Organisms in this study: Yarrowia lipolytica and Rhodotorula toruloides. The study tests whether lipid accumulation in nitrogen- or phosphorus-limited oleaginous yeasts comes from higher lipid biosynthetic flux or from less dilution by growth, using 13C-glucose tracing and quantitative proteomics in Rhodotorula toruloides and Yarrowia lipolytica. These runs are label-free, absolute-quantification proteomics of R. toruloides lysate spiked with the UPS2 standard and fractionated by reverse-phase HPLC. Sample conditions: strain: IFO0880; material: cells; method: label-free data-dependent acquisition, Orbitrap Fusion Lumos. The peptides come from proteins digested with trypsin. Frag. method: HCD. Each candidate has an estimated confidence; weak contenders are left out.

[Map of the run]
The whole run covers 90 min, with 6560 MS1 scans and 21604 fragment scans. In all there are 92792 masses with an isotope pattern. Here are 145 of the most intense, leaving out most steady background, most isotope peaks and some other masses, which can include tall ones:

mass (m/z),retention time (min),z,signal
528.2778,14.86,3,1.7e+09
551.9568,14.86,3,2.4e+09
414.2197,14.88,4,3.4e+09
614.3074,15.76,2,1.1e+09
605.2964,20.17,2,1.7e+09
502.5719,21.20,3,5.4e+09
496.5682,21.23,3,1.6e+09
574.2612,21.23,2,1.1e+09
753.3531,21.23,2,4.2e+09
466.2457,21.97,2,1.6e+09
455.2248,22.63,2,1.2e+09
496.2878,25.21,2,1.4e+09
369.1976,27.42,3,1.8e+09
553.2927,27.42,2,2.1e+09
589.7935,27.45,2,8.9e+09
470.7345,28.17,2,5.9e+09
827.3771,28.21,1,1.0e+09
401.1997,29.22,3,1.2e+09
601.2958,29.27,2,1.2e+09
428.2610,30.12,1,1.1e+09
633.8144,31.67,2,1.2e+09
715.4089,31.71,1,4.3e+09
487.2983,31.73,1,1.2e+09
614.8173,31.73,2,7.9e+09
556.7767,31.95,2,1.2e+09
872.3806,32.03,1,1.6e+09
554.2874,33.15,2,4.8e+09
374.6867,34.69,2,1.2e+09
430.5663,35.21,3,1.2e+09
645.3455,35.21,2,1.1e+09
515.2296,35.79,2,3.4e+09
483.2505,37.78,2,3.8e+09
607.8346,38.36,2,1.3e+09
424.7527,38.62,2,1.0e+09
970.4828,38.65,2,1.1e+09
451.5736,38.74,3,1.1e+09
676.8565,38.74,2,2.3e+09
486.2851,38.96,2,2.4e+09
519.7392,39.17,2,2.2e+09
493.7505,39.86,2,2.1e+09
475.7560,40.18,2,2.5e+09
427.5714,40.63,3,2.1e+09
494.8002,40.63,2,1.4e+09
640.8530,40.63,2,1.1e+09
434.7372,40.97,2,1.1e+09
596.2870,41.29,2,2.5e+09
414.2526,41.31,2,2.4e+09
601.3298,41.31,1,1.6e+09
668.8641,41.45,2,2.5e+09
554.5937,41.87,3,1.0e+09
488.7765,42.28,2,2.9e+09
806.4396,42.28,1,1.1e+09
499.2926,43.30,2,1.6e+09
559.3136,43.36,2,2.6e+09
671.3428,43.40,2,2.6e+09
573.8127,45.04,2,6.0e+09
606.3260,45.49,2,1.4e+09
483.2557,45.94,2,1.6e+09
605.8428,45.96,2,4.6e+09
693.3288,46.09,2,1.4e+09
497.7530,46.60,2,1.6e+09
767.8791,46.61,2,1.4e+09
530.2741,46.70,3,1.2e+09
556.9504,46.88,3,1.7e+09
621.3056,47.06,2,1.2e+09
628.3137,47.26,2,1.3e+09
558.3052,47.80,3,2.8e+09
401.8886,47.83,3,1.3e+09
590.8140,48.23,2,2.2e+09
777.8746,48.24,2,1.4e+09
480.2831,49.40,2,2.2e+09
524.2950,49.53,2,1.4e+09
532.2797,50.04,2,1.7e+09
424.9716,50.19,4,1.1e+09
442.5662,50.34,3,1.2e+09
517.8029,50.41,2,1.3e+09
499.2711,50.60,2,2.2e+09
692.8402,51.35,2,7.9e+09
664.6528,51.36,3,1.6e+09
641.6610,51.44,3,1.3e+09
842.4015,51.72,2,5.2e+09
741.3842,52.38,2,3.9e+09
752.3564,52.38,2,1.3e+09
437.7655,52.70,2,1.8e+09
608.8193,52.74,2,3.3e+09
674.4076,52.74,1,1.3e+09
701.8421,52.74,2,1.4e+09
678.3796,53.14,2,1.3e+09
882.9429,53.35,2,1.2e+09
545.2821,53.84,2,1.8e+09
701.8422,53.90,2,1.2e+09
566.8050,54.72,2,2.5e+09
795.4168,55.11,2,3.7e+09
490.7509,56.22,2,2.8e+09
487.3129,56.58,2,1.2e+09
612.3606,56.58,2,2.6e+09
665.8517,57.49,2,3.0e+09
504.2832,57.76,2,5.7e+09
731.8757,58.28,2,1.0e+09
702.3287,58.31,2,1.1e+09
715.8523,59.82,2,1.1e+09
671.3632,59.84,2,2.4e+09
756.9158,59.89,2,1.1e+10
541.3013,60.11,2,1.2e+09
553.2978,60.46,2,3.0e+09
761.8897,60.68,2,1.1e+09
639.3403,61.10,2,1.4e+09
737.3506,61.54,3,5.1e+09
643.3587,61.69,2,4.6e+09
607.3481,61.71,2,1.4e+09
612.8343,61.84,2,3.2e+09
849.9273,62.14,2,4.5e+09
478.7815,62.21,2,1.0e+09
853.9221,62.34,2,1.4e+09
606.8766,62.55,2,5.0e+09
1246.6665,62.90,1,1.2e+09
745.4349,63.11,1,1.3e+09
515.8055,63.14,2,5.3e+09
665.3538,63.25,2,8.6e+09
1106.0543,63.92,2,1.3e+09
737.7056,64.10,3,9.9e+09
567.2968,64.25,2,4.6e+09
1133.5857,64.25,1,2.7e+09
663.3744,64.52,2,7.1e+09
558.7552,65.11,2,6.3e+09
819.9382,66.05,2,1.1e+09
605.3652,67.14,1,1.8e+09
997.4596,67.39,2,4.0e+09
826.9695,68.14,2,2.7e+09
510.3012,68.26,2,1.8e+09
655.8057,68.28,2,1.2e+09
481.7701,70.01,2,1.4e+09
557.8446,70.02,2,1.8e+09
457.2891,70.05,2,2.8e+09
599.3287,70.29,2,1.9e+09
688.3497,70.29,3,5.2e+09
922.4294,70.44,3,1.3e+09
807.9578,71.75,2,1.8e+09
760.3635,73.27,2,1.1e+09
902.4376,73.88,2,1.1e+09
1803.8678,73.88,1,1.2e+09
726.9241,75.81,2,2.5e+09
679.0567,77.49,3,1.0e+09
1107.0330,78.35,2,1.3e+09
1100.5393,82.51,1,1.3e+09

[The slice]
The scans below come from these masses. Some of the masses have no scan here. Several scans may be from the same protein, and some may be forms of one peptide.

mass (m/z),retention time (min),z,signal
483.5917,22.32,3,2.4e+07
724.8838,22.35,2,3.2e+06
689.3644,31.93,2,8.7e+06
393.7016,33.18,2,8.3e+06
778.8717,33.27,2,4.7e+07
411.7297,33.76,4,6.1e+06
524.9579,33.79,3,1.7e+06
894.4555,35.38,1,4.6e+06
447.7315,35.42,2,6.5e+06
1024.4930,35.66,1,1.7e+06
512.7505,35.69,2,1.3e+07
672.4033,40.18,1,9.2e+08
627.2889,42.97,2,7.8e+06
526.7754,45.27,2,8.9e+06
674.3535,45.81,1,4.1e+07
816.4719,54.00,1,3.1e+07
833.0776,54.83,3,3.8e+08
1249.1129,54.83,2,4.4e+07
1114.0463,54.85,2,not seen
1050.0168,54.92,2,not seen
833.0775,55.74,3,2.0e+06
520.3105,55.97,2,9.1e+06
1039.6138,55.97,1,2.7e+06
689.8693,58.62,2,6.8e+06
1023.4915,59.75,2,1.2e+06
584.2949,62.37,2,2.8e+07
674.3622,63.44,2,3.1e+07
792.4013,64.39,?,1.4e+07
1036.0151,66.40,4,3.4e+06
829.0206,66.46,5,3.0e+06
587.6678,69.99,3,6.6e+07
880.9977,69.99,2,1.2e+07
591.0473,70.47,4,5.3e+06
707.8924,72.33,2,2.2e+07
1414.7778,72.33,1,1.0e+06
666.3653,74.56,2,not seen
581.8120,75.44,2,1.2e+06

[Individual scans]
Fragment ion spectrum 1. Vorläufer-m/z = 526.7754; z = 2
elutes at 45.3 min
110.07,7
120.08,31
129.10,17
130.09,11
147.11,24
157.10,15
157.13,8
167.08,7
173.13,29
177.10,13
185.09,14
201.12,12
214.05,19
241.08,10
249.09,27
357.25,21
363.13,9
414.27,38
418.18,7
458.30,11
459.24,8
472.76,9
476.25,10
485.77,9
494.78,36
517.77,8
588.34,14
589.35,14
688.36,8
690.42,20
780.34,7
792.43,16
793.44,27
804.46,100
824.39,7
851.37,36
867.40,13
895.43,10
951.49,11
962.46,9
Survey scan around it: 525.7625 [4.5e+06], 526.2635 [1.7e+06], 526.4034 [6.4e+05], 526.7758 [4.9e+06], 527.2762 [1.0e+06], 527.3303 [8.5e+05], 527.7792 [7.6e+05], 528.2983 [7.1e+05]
Peaks accounted for: 147.11 = y1 +K, 357.25 = y3 +PL, 414.27 = y4 +G, 690.42 = y6 +YL, 804.46 = y7 +N, 951.49 = y8 +M[Oxidation], 476.25 = y8++, 249.09 = b2 +TM[Oxidation], 363.13 = b3 +N, 129.10 = y1-H2O, 130.09 = y1-NH3, 185.09 = b2-CH4SO, 494.78 = p-CH4SO++, 517.77 = p-H2O++
Likeliest peptide: TM[Oxidation]NYLGPLK
Conf.: almost certain, 99%
Protein: FGENESH: predicted gene_2.406 protein (FGENESH: predicted gene_2.406, A0A0K3CDY1)

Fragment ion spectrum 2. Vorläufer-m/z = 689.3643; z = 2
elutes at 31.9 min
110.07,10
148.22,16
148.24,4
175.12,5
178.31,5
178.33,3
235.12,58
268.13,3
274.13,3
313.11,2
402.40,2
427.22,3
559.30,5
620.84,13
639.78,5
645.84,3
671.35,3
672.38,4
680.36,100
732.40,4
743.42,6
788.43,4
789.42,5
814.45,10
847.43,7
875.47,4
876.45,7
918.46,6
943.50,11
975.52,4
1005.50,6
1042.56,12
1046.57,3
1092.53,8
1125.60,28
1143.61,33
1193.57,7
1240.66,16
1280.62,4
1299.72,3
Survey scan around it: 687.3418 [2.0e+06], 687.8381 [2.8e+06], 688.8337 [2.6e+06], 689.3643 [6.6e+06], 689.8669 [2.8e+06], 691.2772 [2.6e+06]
Peaks accounted for: 175.12 = y1 +R, 559.30 = y5, 672.38 = y6 +L, 743.42 = y7 +A, 814.45 = y8 +A, 943.50 = y9 +E, 1042.56 = y10 +V, 1143.61 = y11 +T, 1240.66 = y12 +P, 620.84 = y12++, 235.12 = b2 +HP, 1125.60 = y11-H2O, 680.36 = p-H2O++, 427.22 = int PTVE, 110.07 = immonium H
Likeliest peptide: HPTVEAALAAQNR
Conf.: almost certain, 99%
Protein: MutS domain V-domain containing protein (AAT19DRAFT_14548, A0A2T0A858)

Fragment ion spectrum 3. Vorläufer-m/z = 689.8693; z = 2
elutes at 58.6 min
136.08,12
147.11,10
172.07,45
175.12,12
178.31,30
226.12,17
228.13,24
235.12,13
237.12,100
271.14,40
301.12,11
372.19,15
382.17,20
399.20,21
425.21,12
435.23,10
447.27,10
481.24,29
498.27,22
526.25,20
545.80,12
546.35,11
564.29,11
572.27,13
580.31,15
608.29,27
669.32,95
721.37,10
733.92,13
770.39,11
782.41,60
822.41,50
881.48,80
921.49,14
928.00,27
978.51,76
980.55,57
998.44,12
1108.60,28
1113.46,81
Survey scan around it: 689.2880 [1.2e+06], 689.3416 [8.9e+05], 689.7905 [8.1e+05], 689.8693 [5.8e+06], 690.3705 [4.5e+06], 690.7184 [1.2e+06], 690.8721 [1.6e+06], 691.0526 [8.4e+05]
Peaks accounted for: 572.27 = y5, 669.32 = y6 +P, 782.41 = y7 +L, 881.48 = y8 +V, 980.55 = y9 +V, 1108.60 = y10 +Q, 172.07 = b2 +GN, 271.14 = b3 +V, 399.20 = b4 +Q, 498.27 = b5 +V, 545.80 = y10-H2O++, 382.17 = b4-NH3, 481.24 = b5-NH3, 580.31 = b6-NH3, 228.13 = int VQ, 235.12 = int PH, 447.27 = int VLPH
Likeliest peptide: GNVQVVLPHVTES
Conf.: almost certain, 98%
Protein: Ubiquitin-activating enzyme E1 1 (FGENESH: predicted gene_2.686, A0A0K3CEN8)

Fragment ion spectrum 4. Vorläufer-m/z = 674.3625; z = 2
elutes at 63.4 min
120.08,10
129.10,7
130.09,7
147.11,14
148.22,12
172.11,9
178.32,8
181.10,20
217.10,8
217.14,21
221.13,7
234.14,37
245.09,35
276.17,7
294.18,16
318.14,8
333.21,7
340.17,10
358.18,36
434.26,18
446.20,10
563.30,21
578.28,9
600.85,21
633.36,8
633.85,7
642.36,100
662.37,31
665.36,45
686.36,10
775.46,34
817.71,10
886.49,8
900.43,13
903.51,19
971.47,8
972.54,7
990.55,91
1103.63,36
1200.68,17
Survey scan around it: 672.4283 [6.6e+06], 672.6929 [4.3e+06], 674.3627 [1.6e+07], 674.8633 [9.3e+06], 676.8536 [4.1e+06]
Peaks accounted for: 147.11 = y1 +K, 234.14 = y2 +S, 333.21 = y3 +V, 434.26 = y4 +T, 563.30 = y5 +E, 662.37 = y6 +V, 775.46 = y7 +L, 903.51 = y8 +Q, 990.55 = y9 +S, 1103.63 = y10 +L, 1200.68 = y11 +P, 600.85 = y11++, 245.09 = b2 +M[Oxidation]P, 358.18 = b3 +L, 686.36 = b6 +SQL, 129.10 = y1-H2O, 130.09 = y1-NH3, 886.49 = y8-NH3, 972.54 = y9-H2O, 181.10 = b2-CH4SO, 294.18 = b3-CH4SO, 340.17 = b3-H2O, 217.10 = a2, 642.36 = p-CH4SO++, 665.36 = p-H2O++
Likeliest peptide: M[Oxidation]PLSQLVETVSK
Conf.: almost certain, 99%
Protein: Ubiquitin-activating enzyme E1 1 (FGENESH: predicted gene_2.686, A0A0K3CEN8)

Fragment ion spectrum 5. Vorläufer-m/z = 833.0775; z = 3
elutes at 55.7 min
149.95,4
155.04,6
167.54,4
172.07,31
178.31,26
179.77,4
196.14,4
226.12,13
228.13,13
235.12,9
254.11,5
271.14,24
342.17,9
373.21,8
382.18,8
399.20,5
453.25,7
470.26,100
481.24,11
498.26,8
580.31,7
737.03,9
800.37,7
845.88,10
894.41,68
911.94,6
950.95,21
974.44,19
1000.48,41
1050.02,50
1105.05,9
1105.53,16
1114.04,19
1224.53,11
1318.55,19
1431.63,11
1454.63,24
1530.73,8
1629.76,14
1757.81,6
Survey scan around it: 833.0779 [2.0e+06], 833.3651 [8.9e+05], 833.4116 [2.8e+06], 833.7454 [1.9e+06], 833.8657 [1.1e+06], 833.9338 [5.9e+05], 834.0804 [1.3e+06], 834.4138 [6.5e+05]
Relative to scan 3, the neutral mass is about 1118.49 Da heavier. The peaks in common include that scan's b2, b3, b4 and b5.
Peaks accounted for: 373.21 = y3 +PEK, 470.26 = y4 +P, 800.37 = y7 +SQD, 974.44 = y9 +SS, 1224.53 = y11 +SY, 1454.63 = y13 +TE, 845.88 = y15++ +HV, 894.41 = y16++ +P, 950.95 = y17++ +L, 1000.48 = y18++ +V, 1050.02 = y19++ +V, 1114.04 = y20++ +Q, 172.07 = b2 +GN, 271.14 = b3 +V, 399.20 = b4 +Q, 498.26 = b5 +V, 1105.05 = y20-H2O++, 1105.53 = y20-NH3++, 155.04 = b2-NH3, 254.11 = b3-NH3, 382.18 = b4-NH3, 481.24 = b5-NH3, 580.31 = b6-NH3, 228.13 = int VQ, 235.12 = int PH
Likeliest peptide: GNVQVVLPHVTESYSSSQDPPEK
Conf.: almost certain, 99%
Protein: Ubiquitin-activating enzyme E1 1 (FGENESH: predicted gene_2.686, A0A0K3CEN8)

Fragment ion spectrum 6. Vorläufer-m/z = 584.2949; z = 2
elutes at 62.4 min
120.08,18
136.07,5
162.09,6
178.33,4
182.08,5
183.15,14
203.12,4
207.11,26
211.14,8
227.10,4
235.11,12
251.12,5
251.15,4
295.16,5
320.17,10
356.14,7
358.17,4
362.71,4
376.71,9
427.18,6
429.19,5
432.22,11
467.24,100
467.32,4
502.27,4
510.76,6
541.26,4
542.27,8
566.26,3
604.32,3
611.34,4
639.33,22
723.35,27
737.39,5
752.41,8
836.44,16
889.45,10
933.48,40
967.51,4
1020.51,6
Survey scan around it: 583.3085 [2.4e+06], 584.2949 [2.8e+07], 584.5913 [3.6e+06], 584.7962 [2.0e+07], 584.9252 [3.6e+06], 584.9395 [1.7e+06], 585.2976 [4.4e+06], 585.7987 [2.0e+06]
Peaks accounted for: 182.08 = y1 +Y, 295.16 = y2 +L, 432.22 = y3 +H, 723.35 = y5 +YQ, 836.44 = y6 +L, 933.48 = y7 +P, 467.24 = y7++, 1020.51 = y8 +S, 510.76 = y8++, 235.11 = b2 +FS, 542.27 = y4-H2O, 207.11 = a2, 183.15 = int PL-CO, 211.14 = int PL, 251.15 = int HL, 429.19 = int YQH, 502.27 = int PLYQ, 639.33 = int PLYQH, 752.41 = int PLYQHL, 120.08 = immonium F, 136.07 = immonium Y
Likeliest peptide: FSPLYQHLY
Conf.: almost certain, 99%
Protein: Ubiquitin-activating enzyme E1 1 (FGENESH: predicted gene_2.686, A0A0K3CEN8)

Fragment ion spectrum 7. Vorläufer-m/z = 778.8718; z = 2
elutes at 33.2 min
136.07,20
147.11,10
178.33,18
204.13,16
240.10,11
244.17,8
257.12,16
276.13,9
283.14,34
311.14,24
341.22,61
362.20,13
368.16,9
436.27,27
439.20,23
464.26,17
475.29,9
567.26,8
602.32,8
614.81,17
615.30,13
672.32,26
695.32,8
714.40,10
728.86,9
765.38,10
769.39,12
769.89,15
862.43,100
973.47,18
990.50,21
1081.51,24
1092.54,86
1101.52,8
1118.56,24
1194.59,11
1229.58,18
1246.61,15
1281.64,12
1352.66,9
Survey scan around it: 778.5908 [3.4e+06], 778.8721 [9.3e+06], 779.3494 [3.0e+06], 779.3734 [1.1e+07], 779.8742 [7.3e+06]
Peaks accounted for: 147.11 = y1 +K, 244.17 = y2 +P, 341.22 = y3 +P, 602.32 = y6 +SSS, 765.38 = y7 +Y, 862.43 = y8 +P, 990.50 = y9 +Q, 1118.56 = y10 +Q, 1246.61 = y11 +Q, 311.14 = b2 +YF, 439.20 = b3 +Q, 567.26 = b4 +Q, 695.32 = b5 +Q, 973.47 = y9-NH3, 1101.52 = y10-NH3, 1229.58 = y11-NH3, 614.81 = y11-H2O++, 615.30 = y11-NH3++, 283.14 = a2, 257.12 = int QQ, 276.13 = int FQ, 136.07 = immonium Y
Likeliest peptide: YFQQQPYSSSPPK
Conf.: almost certain, 99%
Protein: BY PROTMAP: gi|472581993|gb|EMS19701.1| putative regulator of cell polarity [Rhodosporidium toruloides NP11] gi|647395042|emb|CDR36278.1| RHTO0S01e18140g1_1 [Rhodosporidium toruloides] (FGENESH: predicted gene_1.819, A0A0K3C7X9)

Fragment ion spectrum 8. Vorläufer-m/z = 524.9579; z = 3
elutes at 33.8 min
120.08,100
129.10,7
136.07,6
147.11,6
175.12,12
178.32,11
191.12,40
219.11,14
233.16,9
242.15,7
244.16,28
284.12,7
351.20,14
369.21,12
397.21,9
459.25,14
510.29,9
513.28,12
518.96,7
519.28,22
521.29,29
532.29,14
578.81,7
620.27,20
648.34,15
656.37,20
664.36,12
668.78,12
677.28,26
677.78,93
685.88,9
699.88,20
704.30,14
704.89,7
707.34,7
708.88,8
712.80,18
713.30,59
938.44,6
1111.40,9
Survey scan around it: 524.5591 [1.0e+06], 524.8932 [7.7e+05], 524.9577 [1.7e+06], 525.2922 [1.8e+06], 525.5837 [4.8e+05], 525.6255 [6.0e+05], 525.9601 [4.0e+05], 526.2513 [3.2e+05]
Peaks accounted for: 175.12 = y1 +R, 656.37 = y6, 521.29 = y9++ +QTR, 578.81 = y10++ +D, 532.29 = b4, 459.25 = b7++ +QTR, 664.36 = b11++, 699.88 = b12++ +A, 648.34 = y11-NH3++, 704.89 = y12-NH3++, 233.16 = a2, 518.96 = p-H2O+++, 519.28 = p-NH3+++, 513.28 = int IRDQ, 120.08 = immonium F
Likeliest peptide: FIRDQTRPEALAR
Conf.: highly likely, 85%
Alternative assignments: something else (less likely, 15%)
Protein: BY PROTMAP: gi|472581993|gb|EMS19701.1| putative regulator of cell polarity [Rhodosporidium toruloides NP11] gi|647395042|emb|CDR36278.1| RHTO0S01e18140g1_1 [Rhodosporidium toruloides] (FGENESH: predicted gene_1.819, A0A0K3C7X9)

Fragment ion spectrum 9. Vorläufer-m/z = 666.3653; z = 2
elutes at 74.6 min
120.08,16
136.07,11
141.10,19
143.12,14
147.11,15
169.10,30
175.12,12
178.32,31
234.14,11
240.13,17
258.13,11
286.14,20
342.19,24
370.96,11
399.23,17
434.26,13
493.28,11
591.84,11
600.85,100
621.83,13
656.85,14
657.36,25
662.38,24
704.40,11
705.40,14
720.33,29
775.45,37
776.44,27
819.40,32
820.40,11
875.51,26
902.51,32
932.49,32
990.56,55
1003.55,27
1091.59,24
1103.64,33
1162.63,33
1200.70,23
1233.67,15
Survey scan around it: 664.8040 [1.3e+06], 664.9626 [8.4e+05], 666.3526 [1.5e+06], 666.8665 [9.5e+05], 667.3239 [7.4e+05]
Against scan 4, the neutral mass is about 15.99 Da lighter. The peaks in common include scan 4's y2, y4, y6, y7, y9, y10, y11 and y11++. Shifted by that mass: that scan's b3 to 342.19.
Peaks accounted for: 147.11 = y1 +K, 234.14 = y2 +S, 434.26 = y4 +TV, 662.38 = y6 +VE, 775.45 = y7 +L, 990.56 = y9 +SQ, 1103.64 = y10 +L, 1200.70 = y11 +P, 600.85 = y11++, 342.19 = b3 +MPL, 591.84 = y11-H2O++, 657.36 = p-H2O++
Likeliest peptide: MPLSQLVETVSK
Conf.: almost certain, 99%
Protein: Ubiquitin-activating enzyme E1 1 (FGENESH: predicted gene_2.686, A0A0K3CEN8)

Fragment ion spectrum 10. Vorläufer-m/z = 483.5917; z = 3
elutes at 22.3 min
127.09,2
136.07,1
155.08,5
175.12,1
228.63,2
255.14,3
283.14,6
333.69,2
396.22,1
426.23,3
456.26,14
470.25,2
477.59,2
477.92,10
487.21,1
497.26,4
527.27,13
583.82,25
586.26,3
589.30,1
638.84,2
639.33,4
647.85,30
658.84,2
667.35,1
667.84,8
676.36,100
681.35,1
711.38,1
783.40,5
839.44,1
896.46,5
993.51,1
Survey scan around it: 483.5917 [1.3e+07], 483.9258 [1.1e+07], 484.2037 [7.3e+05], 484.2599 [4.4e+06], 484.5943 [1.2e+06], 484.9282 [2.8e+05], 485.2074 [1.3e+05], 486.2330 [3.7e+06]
Peaks accounted for: 175.12 = y1 +R, 456.26 = y4 +PSP, 228.63 = y4++, 783.40 = y7 +PTE, 470.25 = y8++ +R, 527.27 = y9++ +N, 583.82 = y10++ +L, 647.85 = y11++ +Q, 676.36 = y12++ +G, 155.08 = b2 +PG, 283.14 = b3 +Q, 396.22 = b4 +L, 333.69 = b6++ +NR, 993.51 = b9 +PTE, 497.26 = b9++, 589.30 = b11++ +PS, 638.84 = y11-H2O++, 639.33 = y11-NH3++, 667.35 = y12-H2O++, 667.84 = y12-NH3++, 127.09 = a2, 255.14 = a3, 477.59 = p-H2O+++, 477.92 = p-NH3+++
Likeliest peptide: PGQLNRPTEPSPR
Conf.: almost certain, 99%
Protein: FGENESH: predicted gene_2.406 protein (FGENESH: predicted gene_2.406, A0A0K3CDY1)

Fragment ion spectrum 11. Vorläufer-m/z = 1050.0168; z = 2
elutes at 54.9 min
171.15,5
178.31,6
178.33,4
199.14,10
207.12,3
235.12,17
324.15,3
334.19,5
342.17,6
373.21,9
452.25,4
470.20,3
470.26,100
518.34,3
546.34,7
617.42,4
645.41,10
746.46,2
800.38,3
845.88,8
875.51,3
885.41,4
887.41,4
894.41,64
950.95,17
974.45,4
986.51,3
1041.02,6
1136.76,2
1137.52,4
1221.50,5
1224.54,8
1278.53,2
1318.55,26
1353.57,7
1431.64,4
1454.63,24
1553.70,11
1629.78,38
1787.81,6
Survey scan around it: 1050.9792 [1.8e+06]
Against scan 5, the neutral mass is about 398.19 Da lighter. Shared peaks include that scan's y4, y7, y9, y11, y13, y15++, y16++ and y17++.
Peaks accounted for: 373.21 = y3 +PEK, 470.26 = y4 +P, 800.38 = y7 +SQD, 887.41 = y8 +S, 974.45 = y9 +S, 1224.54 = y11 +SY, 1353.57 = y12 +E, 1454.63 = y13 +T, 1553.70 = y14 +V, 845.88 = y15++ +H, 1787.81 = y16 +P, 894.41 = y16++, 950.95 = y17++ +L, 199.14 = b2 +VV, 546.34 = b5 +LPH, 645.41 = b6 +V, 746.46 = b7 +T, 875.51 = b8 +E, 1629.78 = b15, 452.25 = y4-H2O, 885.41 = y16-H2O++, 171.15 = a2, 518.34 = a5, 617.42 = a6, 1041.02 = p-H2O++, 207.12 = int PH-CO, 235.12 = int PH, 324.15 = int PPE, 334.19 = int PHV
Likeliest peptide: VVLPHVTESYSSSQDPPEK
Conf.: almost certain, 99%
Protein: Ubiquitin-activating enzyme E1 1 (FGENESH: predicted gene_2.686, A0A0K3CEN8)

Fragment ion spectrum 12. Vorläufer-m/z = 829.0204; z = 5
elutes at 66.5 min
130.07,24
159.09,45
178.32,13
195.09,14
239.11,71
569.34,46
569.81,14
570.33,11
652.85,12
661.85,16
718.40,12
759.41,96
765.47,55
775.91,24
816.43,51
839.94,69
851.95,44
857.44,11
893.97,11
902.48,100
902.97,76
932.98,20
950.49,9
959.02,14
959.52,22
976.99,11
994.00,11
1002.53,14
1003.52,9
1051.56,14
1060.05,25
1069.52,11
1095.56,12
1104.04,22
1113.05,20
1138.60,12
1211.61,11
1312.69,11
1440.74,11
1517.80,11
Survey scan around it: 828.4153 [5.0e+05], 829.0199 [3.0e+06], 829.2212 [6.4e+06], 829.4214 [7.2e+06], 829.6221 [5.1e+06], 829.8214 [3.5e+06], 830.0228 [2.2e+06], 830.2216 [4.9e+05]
Peaks accounted for: 569.34 = y5, 765.47 = y7 +PV, 1517.80 = y15, 759.41 = y15++, 816.43 = y16++ +N, 851.95 = y17++ +A, 902.48 = y18++ +T, 959.02 = y19++ +L, 1002.53 = y20++ +S, 1060.05 = y21++ +D, 1095.56 = y22++ +A, 239.11 = b2 +TH, 1138.60 = b10, 569.81 = b10++, 661.85 = b12++ +PS, 718.40 = b13++ +L, 775.91 = b14++ +D, 839.94 = b15++ +Q, 932.98 = b16++ +W, 1069.52 = b19++ +SAD, 1113.05 = b20++ +S, 893.97 = y18-NH3++, 652.85 = b12-H2O++, 1104.04 = b20-H2O++, 159.09 = immonium W, 959.52 = y19++ M+1
Likeliest peptide: THPLRPYSVSPSLDQWSADSLTANPTASTSAHPVPPSLR
Conf.: highly likely, 90%
Protein: Mitochondrial carrier domain-containing protein (FGENESH: predicted gene_8.403, A0A0K3CJ60)

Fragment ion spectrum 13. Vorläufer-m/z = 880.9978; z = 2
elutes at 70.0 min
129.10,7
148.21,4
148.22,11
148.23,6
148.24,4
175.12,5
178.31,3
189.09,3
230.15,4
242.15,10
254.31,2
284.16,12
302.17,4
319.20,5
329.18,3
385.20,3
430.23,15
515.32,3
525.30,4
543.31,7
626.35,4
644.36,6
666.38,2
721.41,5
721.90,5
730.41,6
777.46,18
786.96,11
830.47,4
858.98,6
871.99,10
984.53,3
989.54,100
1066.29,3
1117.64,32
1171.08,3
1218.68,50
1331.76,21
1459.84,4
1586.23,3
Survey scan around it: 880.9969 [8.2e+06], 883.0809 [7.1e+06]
Peaks accounted for: 175.12 = y1 +R, 777.46 = y6, 989.54 = y8 +PD, 1117.64 = y9 +K, 1218.68 = y10 +T, 1331.76 = y11 +L, 666.38 = y11++, 730.41 = y12++ +Q, 786.96 = y13++ +L, 830.47 = y14++ +S, 189.09 = b2 +TS, 302.17 = b3 +L, 430.23 = b4 +Q, 543.31 = b5 +L, 644.36 = b6 +T, 984.53 = b9 +KPD, 721.41 = y12-H2O++, 721.90 = y12-NH3++, 284.16 = b3-H2O, 525.30 = b5-H2O, 626.35 = b6-H2O, 515.32 = a5, 871.99 = p-H2O++, 230.15 = int TK, 242.15 = int LQ, 329.18 = int SLQ
Likeliest peptide: TSLQLTKPDIVNYLR
Conf.: almost certain, 99%
Protein: FGENESH: predicted gene_2.406 protein (FGENESH: predicted gene_2.406, A0A0K3CDY1)

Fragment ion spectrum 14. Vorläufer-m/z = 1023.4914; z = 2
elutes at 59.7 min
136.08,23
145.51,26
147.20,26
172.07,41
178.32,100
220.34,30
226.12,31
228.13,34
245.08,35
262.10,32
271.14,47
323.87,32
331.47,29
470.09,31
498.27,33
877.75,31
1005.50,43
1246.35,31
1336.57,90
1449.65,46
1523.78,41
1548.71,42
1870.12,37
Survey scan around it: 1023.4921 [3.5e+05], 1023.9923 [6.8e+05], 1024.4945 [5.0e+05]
Compared with scan 5, this peptide measures about 451.24 Da lighter. Recurring here: that scan's b2, b3 and b5.
Peaks accounted for: 262.10 = y2 +QD, 1336.57 = y12, 1449.65 = y13 +L, 1548.71 = y14 +V, 172.07 = b2 +GN, 271.14 = b3 +V, 498.27 = b5 +QV, 1523.78 = b14, 245.08 = y2-NH3, 228.13 = int VQ, 136.08 = immonium Y
Likeliest peptide: GNVQVVLPHVTESYSSSQD
Conf.: highly likely, 90%
Protein: Ubiquitin-activating enzyme E1 1 (FGENESH: predicted gene_2.686, A0A0K3CEN8)

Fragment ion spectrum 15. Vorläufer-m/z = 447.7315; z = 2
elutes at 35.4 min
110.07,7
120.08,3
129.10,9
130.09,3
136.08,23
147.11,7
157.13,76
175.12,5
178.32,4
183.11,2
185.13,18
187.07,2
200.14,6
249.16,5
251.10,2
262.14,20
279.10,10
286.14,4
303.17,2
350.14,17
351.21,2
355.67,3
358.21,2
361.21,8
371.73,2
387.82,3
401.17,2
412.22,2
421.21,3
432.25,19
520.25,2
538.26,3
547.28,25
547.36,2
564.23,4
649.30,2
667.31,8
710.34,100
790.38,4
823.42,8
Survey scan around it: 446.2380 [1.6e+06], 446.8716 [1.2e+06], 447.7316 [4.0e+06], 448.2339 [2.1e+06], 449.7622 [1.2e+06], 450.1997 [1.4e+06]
Peaks accounted for: 147.11 = y1 +K, 262.14 = y2 +D, 361.21 = y3 +V, 432.25 = y4 +A, 547.28 = y5 +D, 710.34 = y6 +Y, 355.67 = y6++, 823.42 = y7 +L, 412.22 = y7++, 185.13 = b2 +AL, 129.10 = y1-H2O, 130.09 = y1-NH3, 157.13 = a2, 187.07 = int DA, 251.10 = int YD-CO, 279.10 = int YD, 286.14 = int DAV, 350.14 = int YDA, 401.17 = int DAVD, 136.08 = immonium Y
Likeliest peptide: ALYDAVDK
Conf.: almost certain, 99%
Protein: Polynucleotide kinase 3 phosphatase-domain containing protein (AAT19DRAFT_15708, A0A2T0A4M1)

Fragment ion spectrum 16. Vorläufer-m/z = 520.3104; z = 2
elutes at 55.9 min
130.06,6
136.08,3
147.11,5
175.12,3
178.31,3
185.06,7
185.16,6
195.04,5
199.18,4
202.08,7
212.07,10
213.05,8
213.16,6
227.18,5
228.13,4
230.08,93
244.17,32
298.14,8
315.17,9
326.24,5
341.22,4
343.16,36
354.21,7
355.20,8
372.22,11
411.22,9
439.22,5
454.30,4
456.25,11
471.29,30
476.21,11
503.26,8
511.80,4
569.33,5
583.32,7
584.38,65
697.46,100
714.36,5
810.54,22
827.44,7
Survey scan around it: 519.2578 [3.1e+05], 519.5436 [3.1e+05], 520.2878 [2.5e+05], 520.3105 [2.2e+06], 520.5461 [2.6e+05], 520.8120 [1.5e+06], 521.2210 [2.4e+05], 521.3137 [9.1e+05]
Peaks accounted for: 147.11 = y1 +K, 244.17 = y2 +P, 372.22 = y3 +Q, 471.29 = y4 +V, 584.38 = y5 +L, 697.46 = y6 +L, 810.54 = y7 +I, 230.08 = b2 +DN, 343.16 = b3 +I, 456.25 = b4 +L, 569.33 = b5 +L, 354.21 = y3-H2O, 355.20 = y3-NH3, 212.07 = b2-H2O, 213.05 = b2-NH3, 439.22 = b4-NH3, 202.08 = a2, 315.17 = a3, 511.80 = p-NH3++, 185.16 = int LV-CO, 199.18 = int IL-CO, 213.16 = int LV, 227.18 = int IL, 228.13 = int NI, 326.24 = int LLV, 341.22 = int NIL, 454.30 = int NILL
Likeliest peptide: DNILLVQPK
Conf.: almost certain, 99%
Protein: MutS domain V-domain containing protein (AAT19DRAFT_14548, A0A2T0A858)

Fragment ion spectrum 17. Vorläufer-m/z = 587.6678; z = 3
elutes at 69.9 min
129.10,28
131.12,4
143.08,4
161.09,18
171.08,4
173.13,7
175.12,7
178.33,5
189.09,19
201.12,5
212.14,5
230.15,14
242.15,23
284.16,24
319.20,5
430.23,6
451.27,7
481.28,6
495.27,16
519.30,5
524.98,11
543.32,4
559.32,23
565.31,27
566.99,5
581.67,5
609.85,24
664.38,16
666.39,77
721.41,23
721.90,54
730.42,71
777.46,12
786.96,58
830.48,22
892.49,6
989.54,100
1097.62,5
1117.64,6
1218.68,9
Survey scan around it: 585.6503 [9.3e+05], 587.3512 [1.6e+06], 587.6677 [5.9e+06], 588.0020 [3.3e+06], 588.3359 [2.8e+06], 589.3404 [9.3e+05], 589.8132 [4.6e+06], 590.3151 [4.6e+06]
The same neutral mass as scan 13, in a different charge state and at about the same time. Shared peaks include scan 13's y6, y8, y9, y10, y11++, y12++, y13++ and y14++.
Peaks accounted for: 175.12 = y1 +R, 451.27 = y3 +YL, 565.31 = y4 +N, 664.38 = y5 +V, 777.46 = y6 +I, 892.49 = y7 +D, 989.54 = y8 +P, 495.27 = y8++, 1117.64 = y9 +K, 559.32 = y9++, 1218.68 = y10 +T, 609.85 = y10++, 666.39 = y11++ +L, 730.42 = y12++ +Q, 786.96 = y13++ +L, 524.98 = y13+++, 830.48 = y14++ +S, 189.09 = b2 +TS, 430.23 = b4 +LQ, 543.32 = b5 +L, 1097.62 = b10, 721.41 = y12-H2O++, 721.90 = y12-NH3++, 171.08 = b2-H2O, 284.16 = b3-H2O, 161.09 = a2, 581.67 = p-H2O+++, 173.13 = int SL-CO, 201.12 = int SL, 212.14 = int TK-H2O, 230.15 = int TK, 242.15 = int LQ
Likeliest peptide: TSLQLTKPDIVNYLR
Conf.: almost certain, 99%
Protein: FGENESH: predicted gene_2.406 protein (FGENESH: predicted gene_2.406, A0A0K3CDY1)

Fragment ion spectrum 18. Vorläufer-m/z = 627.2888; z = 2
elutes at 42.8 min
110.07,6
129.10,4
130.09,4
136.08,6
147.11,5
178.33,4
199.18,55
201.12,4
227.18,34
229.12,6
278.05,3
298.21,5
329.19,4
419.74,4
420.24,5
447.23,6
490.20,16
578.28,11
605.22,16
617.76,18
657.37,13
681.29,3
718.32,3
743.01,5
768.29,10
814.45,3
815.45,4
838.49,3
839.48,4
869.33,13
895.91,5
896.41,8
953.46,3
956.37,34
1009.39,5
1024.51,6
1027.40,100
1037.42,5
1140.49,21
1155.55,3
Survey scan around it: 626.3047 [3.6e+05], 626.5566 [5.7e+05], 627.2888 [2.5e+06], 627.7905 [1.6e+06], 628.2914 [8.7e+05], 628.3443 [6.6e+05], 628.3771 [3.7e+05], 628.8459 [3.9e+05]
Peaks accounted for: 147.11 = y1 +K, 490.20 = y3 +C[Nethylmaleimide]D, 605.22 = y4 +N[Deamidated], 768.29 = y5 +Y, 869.33 = y6 +T, 956.37 = y7 +S, 1027.40 = y8 +A, 1140.49 = y9 +L, 227.18 = b2 +IL, 298.21 = b3 +A, 129.10 = y1-H2O, 130.09 = y1-NH3, 1009.39 = y8-H2O, 199.18 = a2, 136.08 = immonium Y
Likeliest peptide: ILASTYN[Deamidated]C[Nethylmaleimide]DK
Conf.: almost certain, 99%
Protein: Ubiquitin family-domain containing protein (AAT19DRAFT_10727, A0A2S9ZZK9)

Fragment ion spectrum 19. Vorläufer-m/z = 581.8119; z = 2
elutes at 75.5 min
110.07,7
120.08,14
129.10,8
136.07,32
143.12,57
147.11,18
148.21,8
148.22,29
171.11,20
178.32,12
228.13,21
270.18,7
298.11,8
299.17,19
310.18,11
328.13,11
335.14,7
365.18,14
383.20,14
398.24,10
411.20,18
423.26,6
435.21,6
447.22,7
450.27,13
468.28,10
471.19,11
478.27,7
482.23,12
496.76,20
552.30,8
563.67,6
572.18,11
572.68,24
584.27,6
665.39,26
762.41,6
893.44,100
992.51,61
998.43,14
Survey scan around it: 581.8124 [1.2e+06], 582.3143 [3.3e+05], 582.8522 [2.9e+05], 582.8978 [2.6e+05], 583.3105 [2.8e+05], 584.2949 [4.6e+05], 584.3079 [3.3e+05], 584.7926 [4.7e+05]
Peaks accounted for: 147.11 = y1 +K, 310.18 = y2 +Y, 423.26 = y3 +L, 552.30 = y4 +E, 665.39 = y5 +I, 893.44 = y6 +C[Nethylmaleimide], 447.22 = y6++, 992.51 = y7 +V, 496.76 = y7++, 171.11 = b2 +GL, 270.18 = b3 +V, 129.10 = y1-H2O, 143.12 = a2, 328.13 = int VC[Nethylmaleimide], 471.19 = int C[Nethylmaleimide]IE, 584.27 = int C[Nethylmaleimide]IEL, 136.07 = immonium Y
Likeliest peptide: GLVC[Nethylmaleimide]IELYK
Conf.: highly likely, 95%
Alternative assignments: GLVC[Nethylmaleimide]LELYK (less likely, 5%)
Protein: Ubiquitin-activating enzyme E1 1 (FGENESH: predicted gene_2.686, A0A0K3CEN8)

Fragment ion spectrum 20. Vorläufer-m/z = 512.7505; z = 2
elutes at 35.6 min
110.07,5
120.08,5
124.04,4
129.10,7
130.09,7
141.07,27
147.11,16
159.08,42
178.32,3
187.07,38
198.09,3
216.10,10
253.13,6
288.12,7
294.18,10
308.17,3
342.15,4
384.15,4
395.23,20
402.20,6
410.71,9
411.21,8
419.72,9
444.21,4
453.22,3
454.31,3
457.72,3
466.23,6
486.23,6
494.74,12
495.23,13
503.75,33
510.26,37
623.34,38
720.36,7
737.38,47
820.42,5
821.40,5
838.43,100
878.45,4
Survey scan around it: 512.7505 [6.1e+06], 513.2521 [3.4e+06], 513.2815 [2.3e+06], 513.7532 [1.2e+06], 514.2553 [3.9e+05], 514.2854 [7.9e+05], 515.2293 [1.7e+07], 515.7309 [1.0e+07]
Peaks accounted for: 147.11 = y1 +K, 294.18 = y2 +F, 395.23 = y3 +T, 510.26 = y4 +D, 623.34 = y5 +L, 737.38 = y6 +N, 838.43 = y7 +T, 419.72 = y7++, 187.07 = b2 +GE, 288.12 = b3 +T, 129.10 = y1-H2O, 130.09 = y1-NH3, 720.36 = y6-NH3, 820.42 = y7-H2O, 821.40 = y7-NH3, 410.71 = y7-H2O++, 411.21 = y7-NH3++, 384.15 = b4-H2O, 159.08 = a2, 503.75 = p-H2O++, 198.09 = int TN-H2O, 216.10 = int TN, 444.21 = int TNLD, 120.08 = immonium F
Likeliest peptide: GETNLDTFK
Conf.: almost certain, 99%
Protein: Ubiquitin-activating enzyme E1 1 (FGENESH: predicted gene_2.686, A0A0K3CEN8)

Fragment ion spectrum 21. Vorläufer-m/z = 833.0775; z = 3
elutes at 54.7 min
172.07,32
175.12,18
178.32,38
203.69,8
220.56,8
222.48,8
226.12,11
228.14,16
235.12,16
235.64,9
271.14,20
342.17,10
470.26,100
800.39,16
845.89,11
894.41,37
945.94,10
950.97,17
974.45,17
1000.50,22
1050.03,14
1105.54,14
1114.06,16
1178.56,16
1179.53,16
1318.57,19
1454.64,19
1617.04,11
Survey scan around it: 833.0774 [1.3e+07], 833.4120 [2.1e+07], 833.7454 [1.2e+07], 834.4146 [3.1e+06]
Same precursor as scan 5. Shared peaks include scan 5's y9, y13, y15++, y16++, y17++, y18++, y19++ and y20++.
Peaks accounted for: 470.26 = y4, 235.64 = y4++, 800.39 = y7 +SQD, 974.45 = y9 +SS, 1454.64 = y13, 845.89 = y15++ +HV, 894.41 = y16++ +P, 950.97 = y17++ +L, 1000.50 = y18++ +V, 1050.03 = y19++ +V, 1114.06 = y20++ +Q, 172.07 = b2 +GN, 271.14 = b3 +V, 1105.54 = y20-NH3++, 228.14 = int VQ, 235.12 = int PH
Likeliest peptide: GNVQVVLPHVTESYSSSQDPPEK
Conf.: almost certain, 99%
Protein: Ubiquitin-activating enzyme E1 1 (FGENESH: predicted gene_2.686, A0A0K3CEN8)

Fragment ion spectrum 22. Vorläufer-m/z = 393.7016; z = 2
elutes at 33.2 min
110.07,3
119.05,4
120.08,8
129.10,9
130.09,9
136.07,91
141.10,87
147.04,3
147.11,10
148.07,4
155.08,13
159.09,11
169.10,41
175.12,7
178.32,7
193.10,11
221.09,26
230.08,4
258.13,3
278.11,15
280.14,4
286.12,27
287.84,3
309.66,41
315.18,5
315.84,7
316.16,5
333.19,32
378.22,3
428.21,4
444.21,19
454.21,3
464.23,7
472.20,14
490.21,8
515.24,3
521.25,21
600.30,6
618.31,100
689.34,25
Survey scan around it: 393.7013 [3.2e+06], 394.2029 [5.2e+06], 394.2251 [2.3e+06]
Peaks accounted for: 147.11 = y1 +K, 333.19 = y2 +W, 464.23 = y3 +M, 521.25 = y4 +G, 618.31 = y5 +P, 309.66 = y5++, 689.34 = y6 +A, 169.10 = b2 +PA, 454.21 = b5 +PGM, 129.10 = y1-H2O, 130.09 = y1-NH3, 315.18 = y2-H2O, 316.16 = y2-NH3, 141.10 = a2, 155.08 = int PG, 286.12 = int PGM, 472.20 = int PGMW, 159.09 = immonium W
Likeliest peptide: PAPGMWK
Conf.: almost certain, 99%
Protein: Polynucleotide kinase 3 phosphatase-domain containing protein (AAT19DRAFT_15708, A0A2T0A4M1)

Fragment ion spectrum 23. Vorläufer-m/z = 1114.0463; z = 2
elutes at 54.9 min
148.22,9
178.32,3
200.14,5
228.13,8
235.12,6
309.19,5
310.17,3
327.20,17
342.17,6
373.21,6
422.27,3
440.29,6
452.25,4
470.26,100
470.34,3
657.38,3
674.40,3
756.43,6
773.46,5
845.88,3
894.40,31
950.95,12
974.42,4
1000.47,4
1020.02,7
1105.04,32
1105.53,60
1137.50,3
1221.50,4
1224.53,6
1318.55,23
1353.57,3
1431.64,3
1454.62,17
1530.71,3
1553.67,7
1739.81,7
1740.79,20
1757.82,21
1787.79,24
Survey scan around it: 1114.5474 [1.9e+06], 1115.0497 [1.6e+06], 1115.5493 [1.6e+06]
Against scan 11, the neutral mass is about 128.06 Da heavier. Recurring here: scan 11's y11, y12, y13, y14, y15++, y16, y16++ and y17++. Moved by the same mass: that scan's b2 to 327.20 (b3 here), b5 to 674.40 (b6 here), b6 to 773.46 (b7 here), b15 to 1757.82 (b16 here).
Peaks accounted for: 373.21 = y3 +PEK, 470.26 = y4 +P, 974.42 = y9, 1137.50 = y10 +Y, 1224.53 = y11 +S, 1353.57 = y12 +E, 1454.62 = y13 +T, 1553.67 = y14 +V, 845.88 = y15++ +H, 1787.79 = y16 +P, 894.40 = y16++, 950.95 = y17++ +L, 1000.47 = y18++ +V, 228.13 = b2 +QV, 327.20 = b3 +V, 440.29 = b4 +L, 674.40 = b6 +PH, 773.46 = b7 +V, 1757.82 = b16, 452.25 = y4-H2O, 309.19 = b3-H2O, 310.17 = b3-NH3, 422.27 = b4-H2O, 657.38 = b6-NH3, 756.43 = b7-NH3, 1739.81 = b16-H2O, 1740.79 = b16-NH3, 200.14 = a2, 1105.04 = p-H2O++, 1105.53 = p-NH3++, 235.12 = int PH
Likeliest peptide: QVVLPHVTESYSSSQDPPEK
Conf.: almost certain, 99%
Protein: Ubiquitin-activating enzyme E1 1 (FGENESH: predicted gene_2.686, A0A0K3CEN8)

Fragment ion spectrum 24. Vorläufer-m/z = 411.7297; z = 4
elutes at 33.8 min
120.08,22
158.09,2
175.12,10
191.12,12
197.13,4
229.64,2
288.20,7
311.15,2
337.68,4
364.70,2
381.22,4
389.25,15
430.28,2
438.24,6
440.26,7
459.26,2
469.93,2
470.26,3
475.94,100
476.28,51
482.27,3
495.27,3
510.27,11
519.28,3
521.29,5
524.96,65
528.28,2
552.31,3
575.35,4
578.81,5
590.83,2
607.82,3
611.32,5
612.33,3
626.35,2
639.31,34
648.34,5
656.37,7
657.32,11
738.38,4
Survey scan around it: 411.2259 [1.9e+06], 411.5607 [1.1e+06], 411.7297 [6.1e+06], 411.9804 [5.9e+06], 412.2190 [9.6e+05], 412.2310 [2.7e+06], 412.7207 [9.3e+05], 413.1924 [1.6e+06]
Compared with scan 8, this peptide measures about 71.04 Da heavier. The two peak together, so the shorter may have broken off the longer in the ion source. Shared peaks include that scan's y1, y6, y9++ and y10++.
Peaks accounted for: 175.12 = y1 +R, 430.28 = y4 +ALA, 656.37 = y6 +PE, 521.29 = y9++ +QTR, 578.81 = y10++ +D, 438.24 = y11+++ +R, 475.94 = y12+++ +I, 524.96 = y13+++ +F, 607.82 = b10++, 158.09 = y1-NH3, 648.34 = y11-NH3++, 191.12 = a2, 120.08 = immonium F
Likeliest peptide: AFIRDQTRPEALAR
Conf.: highly likely, 95%
Protein: BY PROTMAP: gi|472581993|gb|EMS19701.1| putative regulator of cell polarity [Rhodosporidium toruloides NP11] gi|647395042|emb|CDR36278.1| RHTO0S01e18140g1_1 [Rhodosporidium toruloides] (FGENESH: predicted gene_1.819, A0A0K3C7X9)

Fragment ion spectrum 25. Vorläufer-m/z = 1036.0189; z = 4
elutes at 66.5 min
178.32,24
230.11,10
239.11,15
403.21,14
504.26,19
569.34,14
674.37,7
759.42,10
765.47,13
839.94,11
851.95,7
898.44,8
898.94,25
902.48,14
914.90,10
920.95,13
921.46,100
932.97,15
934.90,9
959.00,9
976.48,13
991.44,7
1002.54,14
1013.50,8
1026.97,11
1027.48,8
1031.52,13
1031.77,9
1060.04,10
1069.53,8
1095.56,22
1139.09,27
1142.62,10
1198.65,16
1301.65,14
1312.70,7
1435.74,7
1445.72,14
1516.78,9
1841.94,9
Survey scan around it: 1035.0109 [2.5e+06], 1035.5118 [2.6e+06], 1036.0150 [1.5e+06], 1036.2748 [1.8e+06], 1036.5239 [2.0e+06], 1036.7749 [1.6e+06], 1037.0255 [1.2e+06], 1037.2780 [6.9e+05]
The same neutral mass as scan 12, in a different charge state and at about the same time. The peaks in common include scan 12's y7, y15++, y17++, y18++, y19++, y20++, y21++ and y22++.
Peaks accounted for: 569.34 = y5, 765.47 = y7 +PV, 759.42 = y15++, 851.95 = y17++ +AN, 902.48 = y18++ +T, 959.00 = y19++ +L, 1002.54 = y20++ +S, 1060.04 = y21++ +D, 1095.56 = y22++ +A, 1139.09 = y23++ +S, 1301.65 = y37+++, 239.11 = b2 +TH, 1435.74 = b13, 839.94 = b15++ +DQ, 932.97 = b16++ +W, 976.48 = b17++ +S, 1069.53 = b19++ +AD, 1031.52 = p-H2O++++, 1031.77 = p-NH3++++, 504.26 = int RPYS
Likeliest peptide: THPLRPYSVSPSLDQWSADSLTANPTASTSAHPVPPSLR
Conf.: highly likely, 90%
Protein: Mitochondrial carrier domain-containing protein (FGENESH: predicted gene_8.403, A0A0K3CJ60)

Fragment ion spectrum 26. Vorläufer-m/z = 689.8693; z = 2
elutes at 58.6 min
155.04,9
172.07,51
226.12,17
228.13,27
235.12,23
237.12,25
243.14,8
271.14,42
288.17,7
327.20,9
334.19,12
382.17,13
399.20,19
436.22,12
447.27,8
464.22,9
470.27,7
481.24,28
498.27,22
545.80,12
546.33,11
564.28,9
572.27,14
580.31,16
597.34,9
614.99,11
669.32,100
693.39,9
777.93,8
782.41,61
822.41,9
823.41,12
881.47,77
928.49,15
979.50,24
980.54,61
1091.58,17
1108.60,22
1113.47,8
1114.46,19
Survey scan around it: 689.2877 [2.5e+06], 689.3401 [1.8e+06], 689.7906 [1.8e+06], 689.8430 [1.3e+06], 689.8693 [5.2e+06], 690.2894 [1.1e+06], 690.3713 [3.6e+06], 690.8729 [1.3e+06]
The same precursor as scan 3 and at about the same time. Recurring here: scan 3's b4, b5, y5, y6, y7, y8, y9 and y10.
Peaks accounted for: 572.27 = y5, 669.32 = y6 +P, 782.41 = y7 +L, 881.47 = y8 +V, 980.54 = y9 +V, 1108.60 = y10 +Q, 172.07 = b2 +GN, 271.14 = b3 +V, 399.20 = b4 +Q, 498.27 = b5 +V, 597.34 = b6 +V, 1091.58 = y10-NH3, 545.80 = y10-H2O++, 155.04 = b2-NH3, 382.17 = b4-NH3, 481.24 = b5-NH3, 580.31 = b6-NH3, 693.39 = b7-NH3, 243.14 = a3, 470.27 = a5, 228.13 = int VQ, 235.12 = int PH, 327.20 = int VQV, 334.19 = int PHV, 447.27 = int VLPH, 564.28 = int PHVTE
Likeliest peptide: GNVQVVLPHVTES
Conf.: almost certain, 98%
Protein: Ubiquitin-activating enzyme E1 1 (FGENESH: predicted gene_2.686, A0A0K3CEN8)

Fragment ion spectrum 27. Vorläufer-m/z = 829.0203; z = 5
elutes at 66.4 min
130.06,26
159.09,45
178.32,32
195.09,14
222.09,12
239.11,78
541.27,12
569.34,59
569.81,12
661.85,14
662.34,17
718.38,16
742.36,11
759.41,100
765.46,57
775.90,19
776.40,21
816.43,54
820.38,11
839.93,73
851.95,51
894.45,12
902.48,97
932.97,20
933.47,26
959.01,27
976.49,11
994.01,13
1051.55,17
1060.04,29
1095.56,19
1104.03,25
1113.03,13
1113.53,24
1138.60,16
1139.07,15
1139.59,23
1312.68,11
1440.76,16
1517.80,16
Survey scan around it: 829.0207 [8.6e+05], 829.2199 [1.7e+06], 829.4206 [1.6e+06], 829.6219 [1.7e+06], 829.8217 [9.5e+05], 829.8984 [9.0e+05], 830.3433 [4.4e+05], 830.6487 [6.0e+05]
Same precursor as scan 12 and at about the same time. Recurring here: scan 12's y15, y15++, y16++, y17++, y18++, y19++, y21++ and y22++.
Peaks accounted for: 569.34 = y5, 765.46 = y7 +PV, 1517.80 = y15, 759.41 = y15++, 816.43 = y16++ +N, 851.95 = y17++ +A, 902.48 = y18++ +T, 959.01 = y19++ +L, 1060.04 = y21++ +DS, 1095.56 = y22++ +A, 1139.07 = y23++ +S, 239.11 = b2 +TH, 1138.60 = b10, 569.81 = b10++, 661.85 = b12++ +PS, 718.38 = b13++ +L, 775.90 = b14++ +D, 839.93 = b15++ +Q, 932.97 = b16++ +W, 976.49 = b17++ +S, 1113.03 = b20++ +ADS, 742.36 = b20+++, 994.01 = y20-NH3++, 1104.03 = b20-H2O++, 159.09 = immonium W, 776.40 = b14++ M+1, 933.47 = b16++ M+1, 1113.53 = b20++ M+1, 1139.59 = y23++ M+1
Likeliest peptide: THPLRPYSVSPSLDQWSADSLTANPTASTSAHPVPPSLR
Conf.: highly likely, 90%
Protein: Mitochondrial carrier domain-containing protein (FGENESH: predicted gene_8.403, A0A0K3CJ60)

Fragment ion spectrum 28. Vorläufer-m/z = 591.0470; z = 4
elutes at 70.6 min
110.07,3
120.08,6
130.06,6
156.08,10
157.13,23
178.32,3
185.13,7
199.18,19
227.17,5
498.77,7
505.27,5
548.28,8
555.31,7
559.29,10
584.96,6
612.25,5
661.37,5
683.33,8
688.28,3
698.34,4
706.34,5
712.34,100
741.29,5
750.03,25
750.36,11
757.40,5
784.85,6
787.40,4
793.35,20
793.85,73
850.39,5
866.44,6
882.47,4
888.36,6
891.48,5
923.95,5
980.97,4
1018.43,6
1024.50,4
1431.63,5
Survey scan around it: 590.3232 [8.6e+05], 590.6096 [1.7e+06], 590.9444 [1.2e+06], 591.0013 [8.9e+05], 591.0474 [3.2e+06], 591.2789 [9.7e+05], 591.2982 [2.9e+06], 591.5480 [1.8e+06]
Peaks accounted for: 548.28 = y4, 661.37 = y5 +L, 891.48 = y7 +MV, 559.29 = y9++ +PE, 787.40 = y12++ +YRH, 866.44 = y14++ +SA, 923.95 = y15++ +D, 980.97 = y16++ +N, 683.33 = y17+++ +S, 712.34 = y18+++ +S, 750.03 = y19+++ +L, 227.17 = b2 +LL, 199.18 = a2, 110.07 = immonium H
Likeliest peptide: LLSSNDSAYRHPEMVLELMR
Conf.: almost certain, 99%
Protein: Secretory pathway protein Sec39-domain containing protein (AAT19DRAFT_12344, A0A2T0AG03)

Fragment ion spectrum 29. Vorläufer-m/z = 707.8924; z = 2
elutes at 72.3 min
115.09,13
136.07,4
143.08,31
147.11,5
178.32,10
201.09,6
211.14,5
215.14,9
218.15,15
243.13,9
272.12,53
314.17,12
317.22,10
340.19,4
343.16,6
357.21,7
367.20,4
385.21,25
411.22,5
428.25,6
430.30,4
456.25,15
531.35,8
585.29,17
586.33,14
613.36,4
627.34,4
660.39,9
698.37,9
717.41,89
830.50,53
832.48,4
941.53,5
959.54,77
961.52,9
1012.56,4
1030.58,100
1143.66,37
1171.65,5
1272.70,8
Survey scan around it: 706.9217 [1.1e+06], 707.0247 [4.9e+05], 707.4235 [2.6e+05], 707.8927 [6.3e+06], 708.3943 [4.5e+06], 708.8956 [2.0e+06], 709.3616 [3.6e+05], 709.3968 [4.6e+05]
Peaks accounted for: 147.11 = y1 +K, 218.15 = y2 +A, 317.22 = y3 +V, 430.30 = y4 +L, 531.35 = y5 +T, 660.39 = y6 +E, 717.41 = y7 +G, 830.50 = y8 +L, 959.54 = y9 +E, 1030.58 = y10 +A, 1143.66 = y11 +L, 1272.70 = y12 +E, 143.08 = b2 +AA, 272.12 = b3 +E, 385.21 = b4 +L, 456.25 = b5 +A, 585.29 = b6 +E, 698.37 = b7 +L, 941.53 = y9-H2O, 1012.56 = y10-H2O, 367.20 = b4-H2O, 115.09 = a2, 357.21 = a4, 428.25 = a5, 201.09 = int AE, 215.14 = int TL, 243.13 = int EL, 314.17 = int AEL
Likeliest peptide: AAELAELGETLVAK
Conf.: almost certain, 99%
Protein: MutS domain V-domain containing protein (AAT19DRAFT_14548, A0A2T0A858)

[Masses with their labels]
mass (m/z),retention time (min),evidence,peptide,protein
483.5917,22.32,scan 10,PGQLNRPTEPSPR,FGENESH: predicted gene_2.406 protein (A0A0K3CDY1)
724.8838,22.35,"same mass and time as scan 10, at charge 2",PGQLNRPTEPSPR,FGENESH: predicted gene_2.406 protein (A0A0K3CDY1)
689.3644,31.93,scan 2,HPTVEAALAAQNR,MutS domain V-domain containing protein (A0A2T0A858)
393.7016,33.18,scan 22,PAPGMWK,Polynucleotide kinase 3 phosphatase-domain containing protein (A0A2T0A4M1)
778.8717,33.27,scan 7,YFQQQPYSSSPPK,BY PROTMAP: gi|472581993|gb|EMS19701.1| putative regulator of cell polarity [Rhodosporidium toruloides NP11] gi|647395042|emb|CDR36278.1| RHTO0S01e18140g1_1 [Rhodosporidium toruloides] (A0A0K3C7X9)
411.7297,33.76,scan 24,AFIRDQTRPEALAR,BY PROTMAP: gi|472581993|gb|EMS19701.1| putative regulator of cell polarity [Rhodosporidium toruloides NP11] gi|647395042|emb|CDR36278.1| RHTO0S01e18140g1_1 [Rhodosporidium toruloides] (A0A0K3C7X9)
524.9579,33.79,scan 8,FIRDQTRPEALAR,BY PROTMAP: gi|472581993|gb|EMS19701.1| putative regulator of cell polarity [Rhodosporidium toruloides NP11] gi|647395042|emb|CDR36278.1| RHTO0S01e18140g1_1 [Rhodosporidium toruloides] (A0A0K3C7X9)
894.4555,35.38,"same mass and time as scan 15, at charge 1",ALYDAVDK,Polynucleotide kinase 3 phosphatase-domain containing protein (A0A2T0A4M1)
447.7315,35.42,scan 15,ALYDAVDK,Polynucleotide kinase 3 phosphatase-domain containing protein (A0A2T0A4M1)
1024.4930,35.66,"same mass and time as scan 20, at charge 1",GETNLDTFK,Ubiquitin-activating enzyme E1 1 (A0A0K3CEN8)
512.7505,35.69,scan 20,GETNLDTFK,Ubiquitin-activating enzyme E1 1 (A0A0K3CEN8)
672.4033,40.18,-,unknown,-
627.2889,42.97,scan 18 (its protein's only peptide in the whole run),ILASTYN[Deamidated]C[Nethylmaleimide]DK,Ubiquitin family-domain containing protein (A0A2S9ZZK9) (rests on one peptide)
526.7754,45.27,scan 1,TM[Oxidation]NYLGPLK,FGENESH: predicted gene_2.406 protein (A0A0K3CDY1)
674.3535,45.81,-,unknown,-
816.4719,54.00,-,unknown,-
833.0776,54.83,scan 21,GNVQVVLPHVTESYSSSQDPPEK,Ubiquitin-activating enzyme E1 1 (A0A0K3CEN8)
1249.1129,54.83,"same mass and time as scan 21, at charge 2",GNVQVVLPHVTESYSSSQDPPEK,Ubiquitin-activating enzyme E1 1 (A0A0K3CEN8)
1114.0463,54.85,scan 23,QVVLPHVTESYSSSQDPPEK,Ubiquitin-activating enzyme E1 1 (A0A0K3CEN8)
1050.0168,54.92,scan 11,VVLPHVTESYSSSQDPPEK,Ubiquitin-activating enzyme E1 1 (A0A0K3CEN8)
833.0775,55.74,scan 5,GNVQVVLPHVTESYSSSQDPPEK,Ubiquitin-activating enzyme E1 1 (A0A0K3CEN8)
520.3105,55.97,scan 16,DNILLVQPK,MutS domain V-domain containing protein (A0A2T0A858)
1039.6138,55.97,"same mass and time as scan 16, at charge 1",DNILLVQPK,MutS domain V-domain containing protein (A0A2T0A858)
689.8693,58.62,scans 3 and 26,GNVQVVLPHVTES,Ubiquitin-activating enzyme E1 1 (A0A0K3CEN8)
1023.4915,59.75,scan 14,GNVQVVLPHVTESYSSSQD,Ubiquitin-activating enzyme E1 1 (A0A0K3CEN8)
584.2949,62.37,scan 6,FSPLYQHLY,Ubiquitin-activating enzyme E1 1 (A0A0K3CEN8)
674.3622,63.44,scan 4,M[Oxidation]PLSQLVETVSK,Ubiquitin-activating enzyme E1 1 (A0A0K3CEN8)
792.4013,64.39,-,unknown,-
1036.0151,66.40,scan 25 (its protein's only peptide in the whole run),THPLRPYSVSPSLDQWSADSLTANPTASTSAHPVPPSLR,Mitochondrial carrier domain-containing protein (A0A0K3CJ60) (rests on one peptide)
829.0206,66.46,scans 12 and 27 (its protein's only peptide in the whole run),THPLRPYSVSPSLDQWSADSLTANPTASTSAHPVPPSLR,Mitochondrial carrier domain-containing protein (A0A0K3CJ60) (rests on one peptide)
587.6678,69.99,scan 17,TSLQLTKPDIVNYLR,FGENESH: predicted gene_2.406 protein (A0A0K3CDY1)
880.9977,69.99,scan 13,TSLQLTKPDIVNYLR,FGENESH: predicted gene_2.406 protein (A0A0K3CDY1)
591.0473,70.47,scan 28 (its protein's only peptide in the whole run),LLSSNDSAYRHPEMVLELMR,Secretory pathway protein Sec39-domain containing protein (A0A2T0AG03) (rests on one peptide)
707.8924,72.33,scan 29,AAELAELGETLVAK,MutS domain V-domain containing protein (A0A2T0A858)
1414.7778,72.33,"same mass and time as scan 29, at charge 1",AAELAELGETLVAK,MutS domain V-domain containing protein (A0A2T0A858)
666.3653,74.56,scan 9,MPLSQLVETVSK,Ubiquitin-activating enzyme E1 1 (A0A0K3CEN8)
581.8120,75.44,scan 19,GLVC[Nethylmaleimide]IELYK,Ubiquitin-activating enzyme E1 1 (A0A0K3CEN8)

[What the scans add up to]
- Scans 1, 10, 13 and 17: 3 peptides of FGENESH: predicted gene_2.406 protein (FGENESH: predicted gene_2.406, A0A0K3CDY1). These scans cover residues 80-92, 151-165 and 177-185 of its 1773 residues.
- Scans 2, 16 and 29: 3 peptides of MutS domain V-domain containing protein (AAT19DRAFT_14548, A0A2T0A858). These scans cover residues 315-323, 589-602 and 787-799 of its 1025 residues.
- Scans 3, 4, 5, 6, 9, 11, 14, 19, 20, 21, 23 and 26: 9 peptides of Ubiquitin-activating enzyme E1 1 (FGENESH: predicted gene_2.686, A0A0K3CEN8). These scans cover residues 380-388, 570-592, 742-750, 869-877 and 977-988 of its 1023 residues.
- Scans 7, 8 and 24: 3 peptides of BY PROTMAP: gi|472581993|gb|EMS19701.1| putative regulator of cell polarity [Rhodosporidium toruloides NP11] gi|647395042|emb|CDR36278.1| RHTO0S01e18140g1_1 [Rhodosporidium toruloides] (FGENESH: predicted gene_1.819, A0A0K3C7X9). These scans cover residues 262-275 and 880-892 of its 1088 residues.
- Scans 15 and 22: 2 peptides of Polynucleotide kinase 3 phosphatase-domain containing protein (AAT19DRAFT_15708, A0A2T0A4M1). These scans cover residues 190-196 and 419-426 of its 509 residues.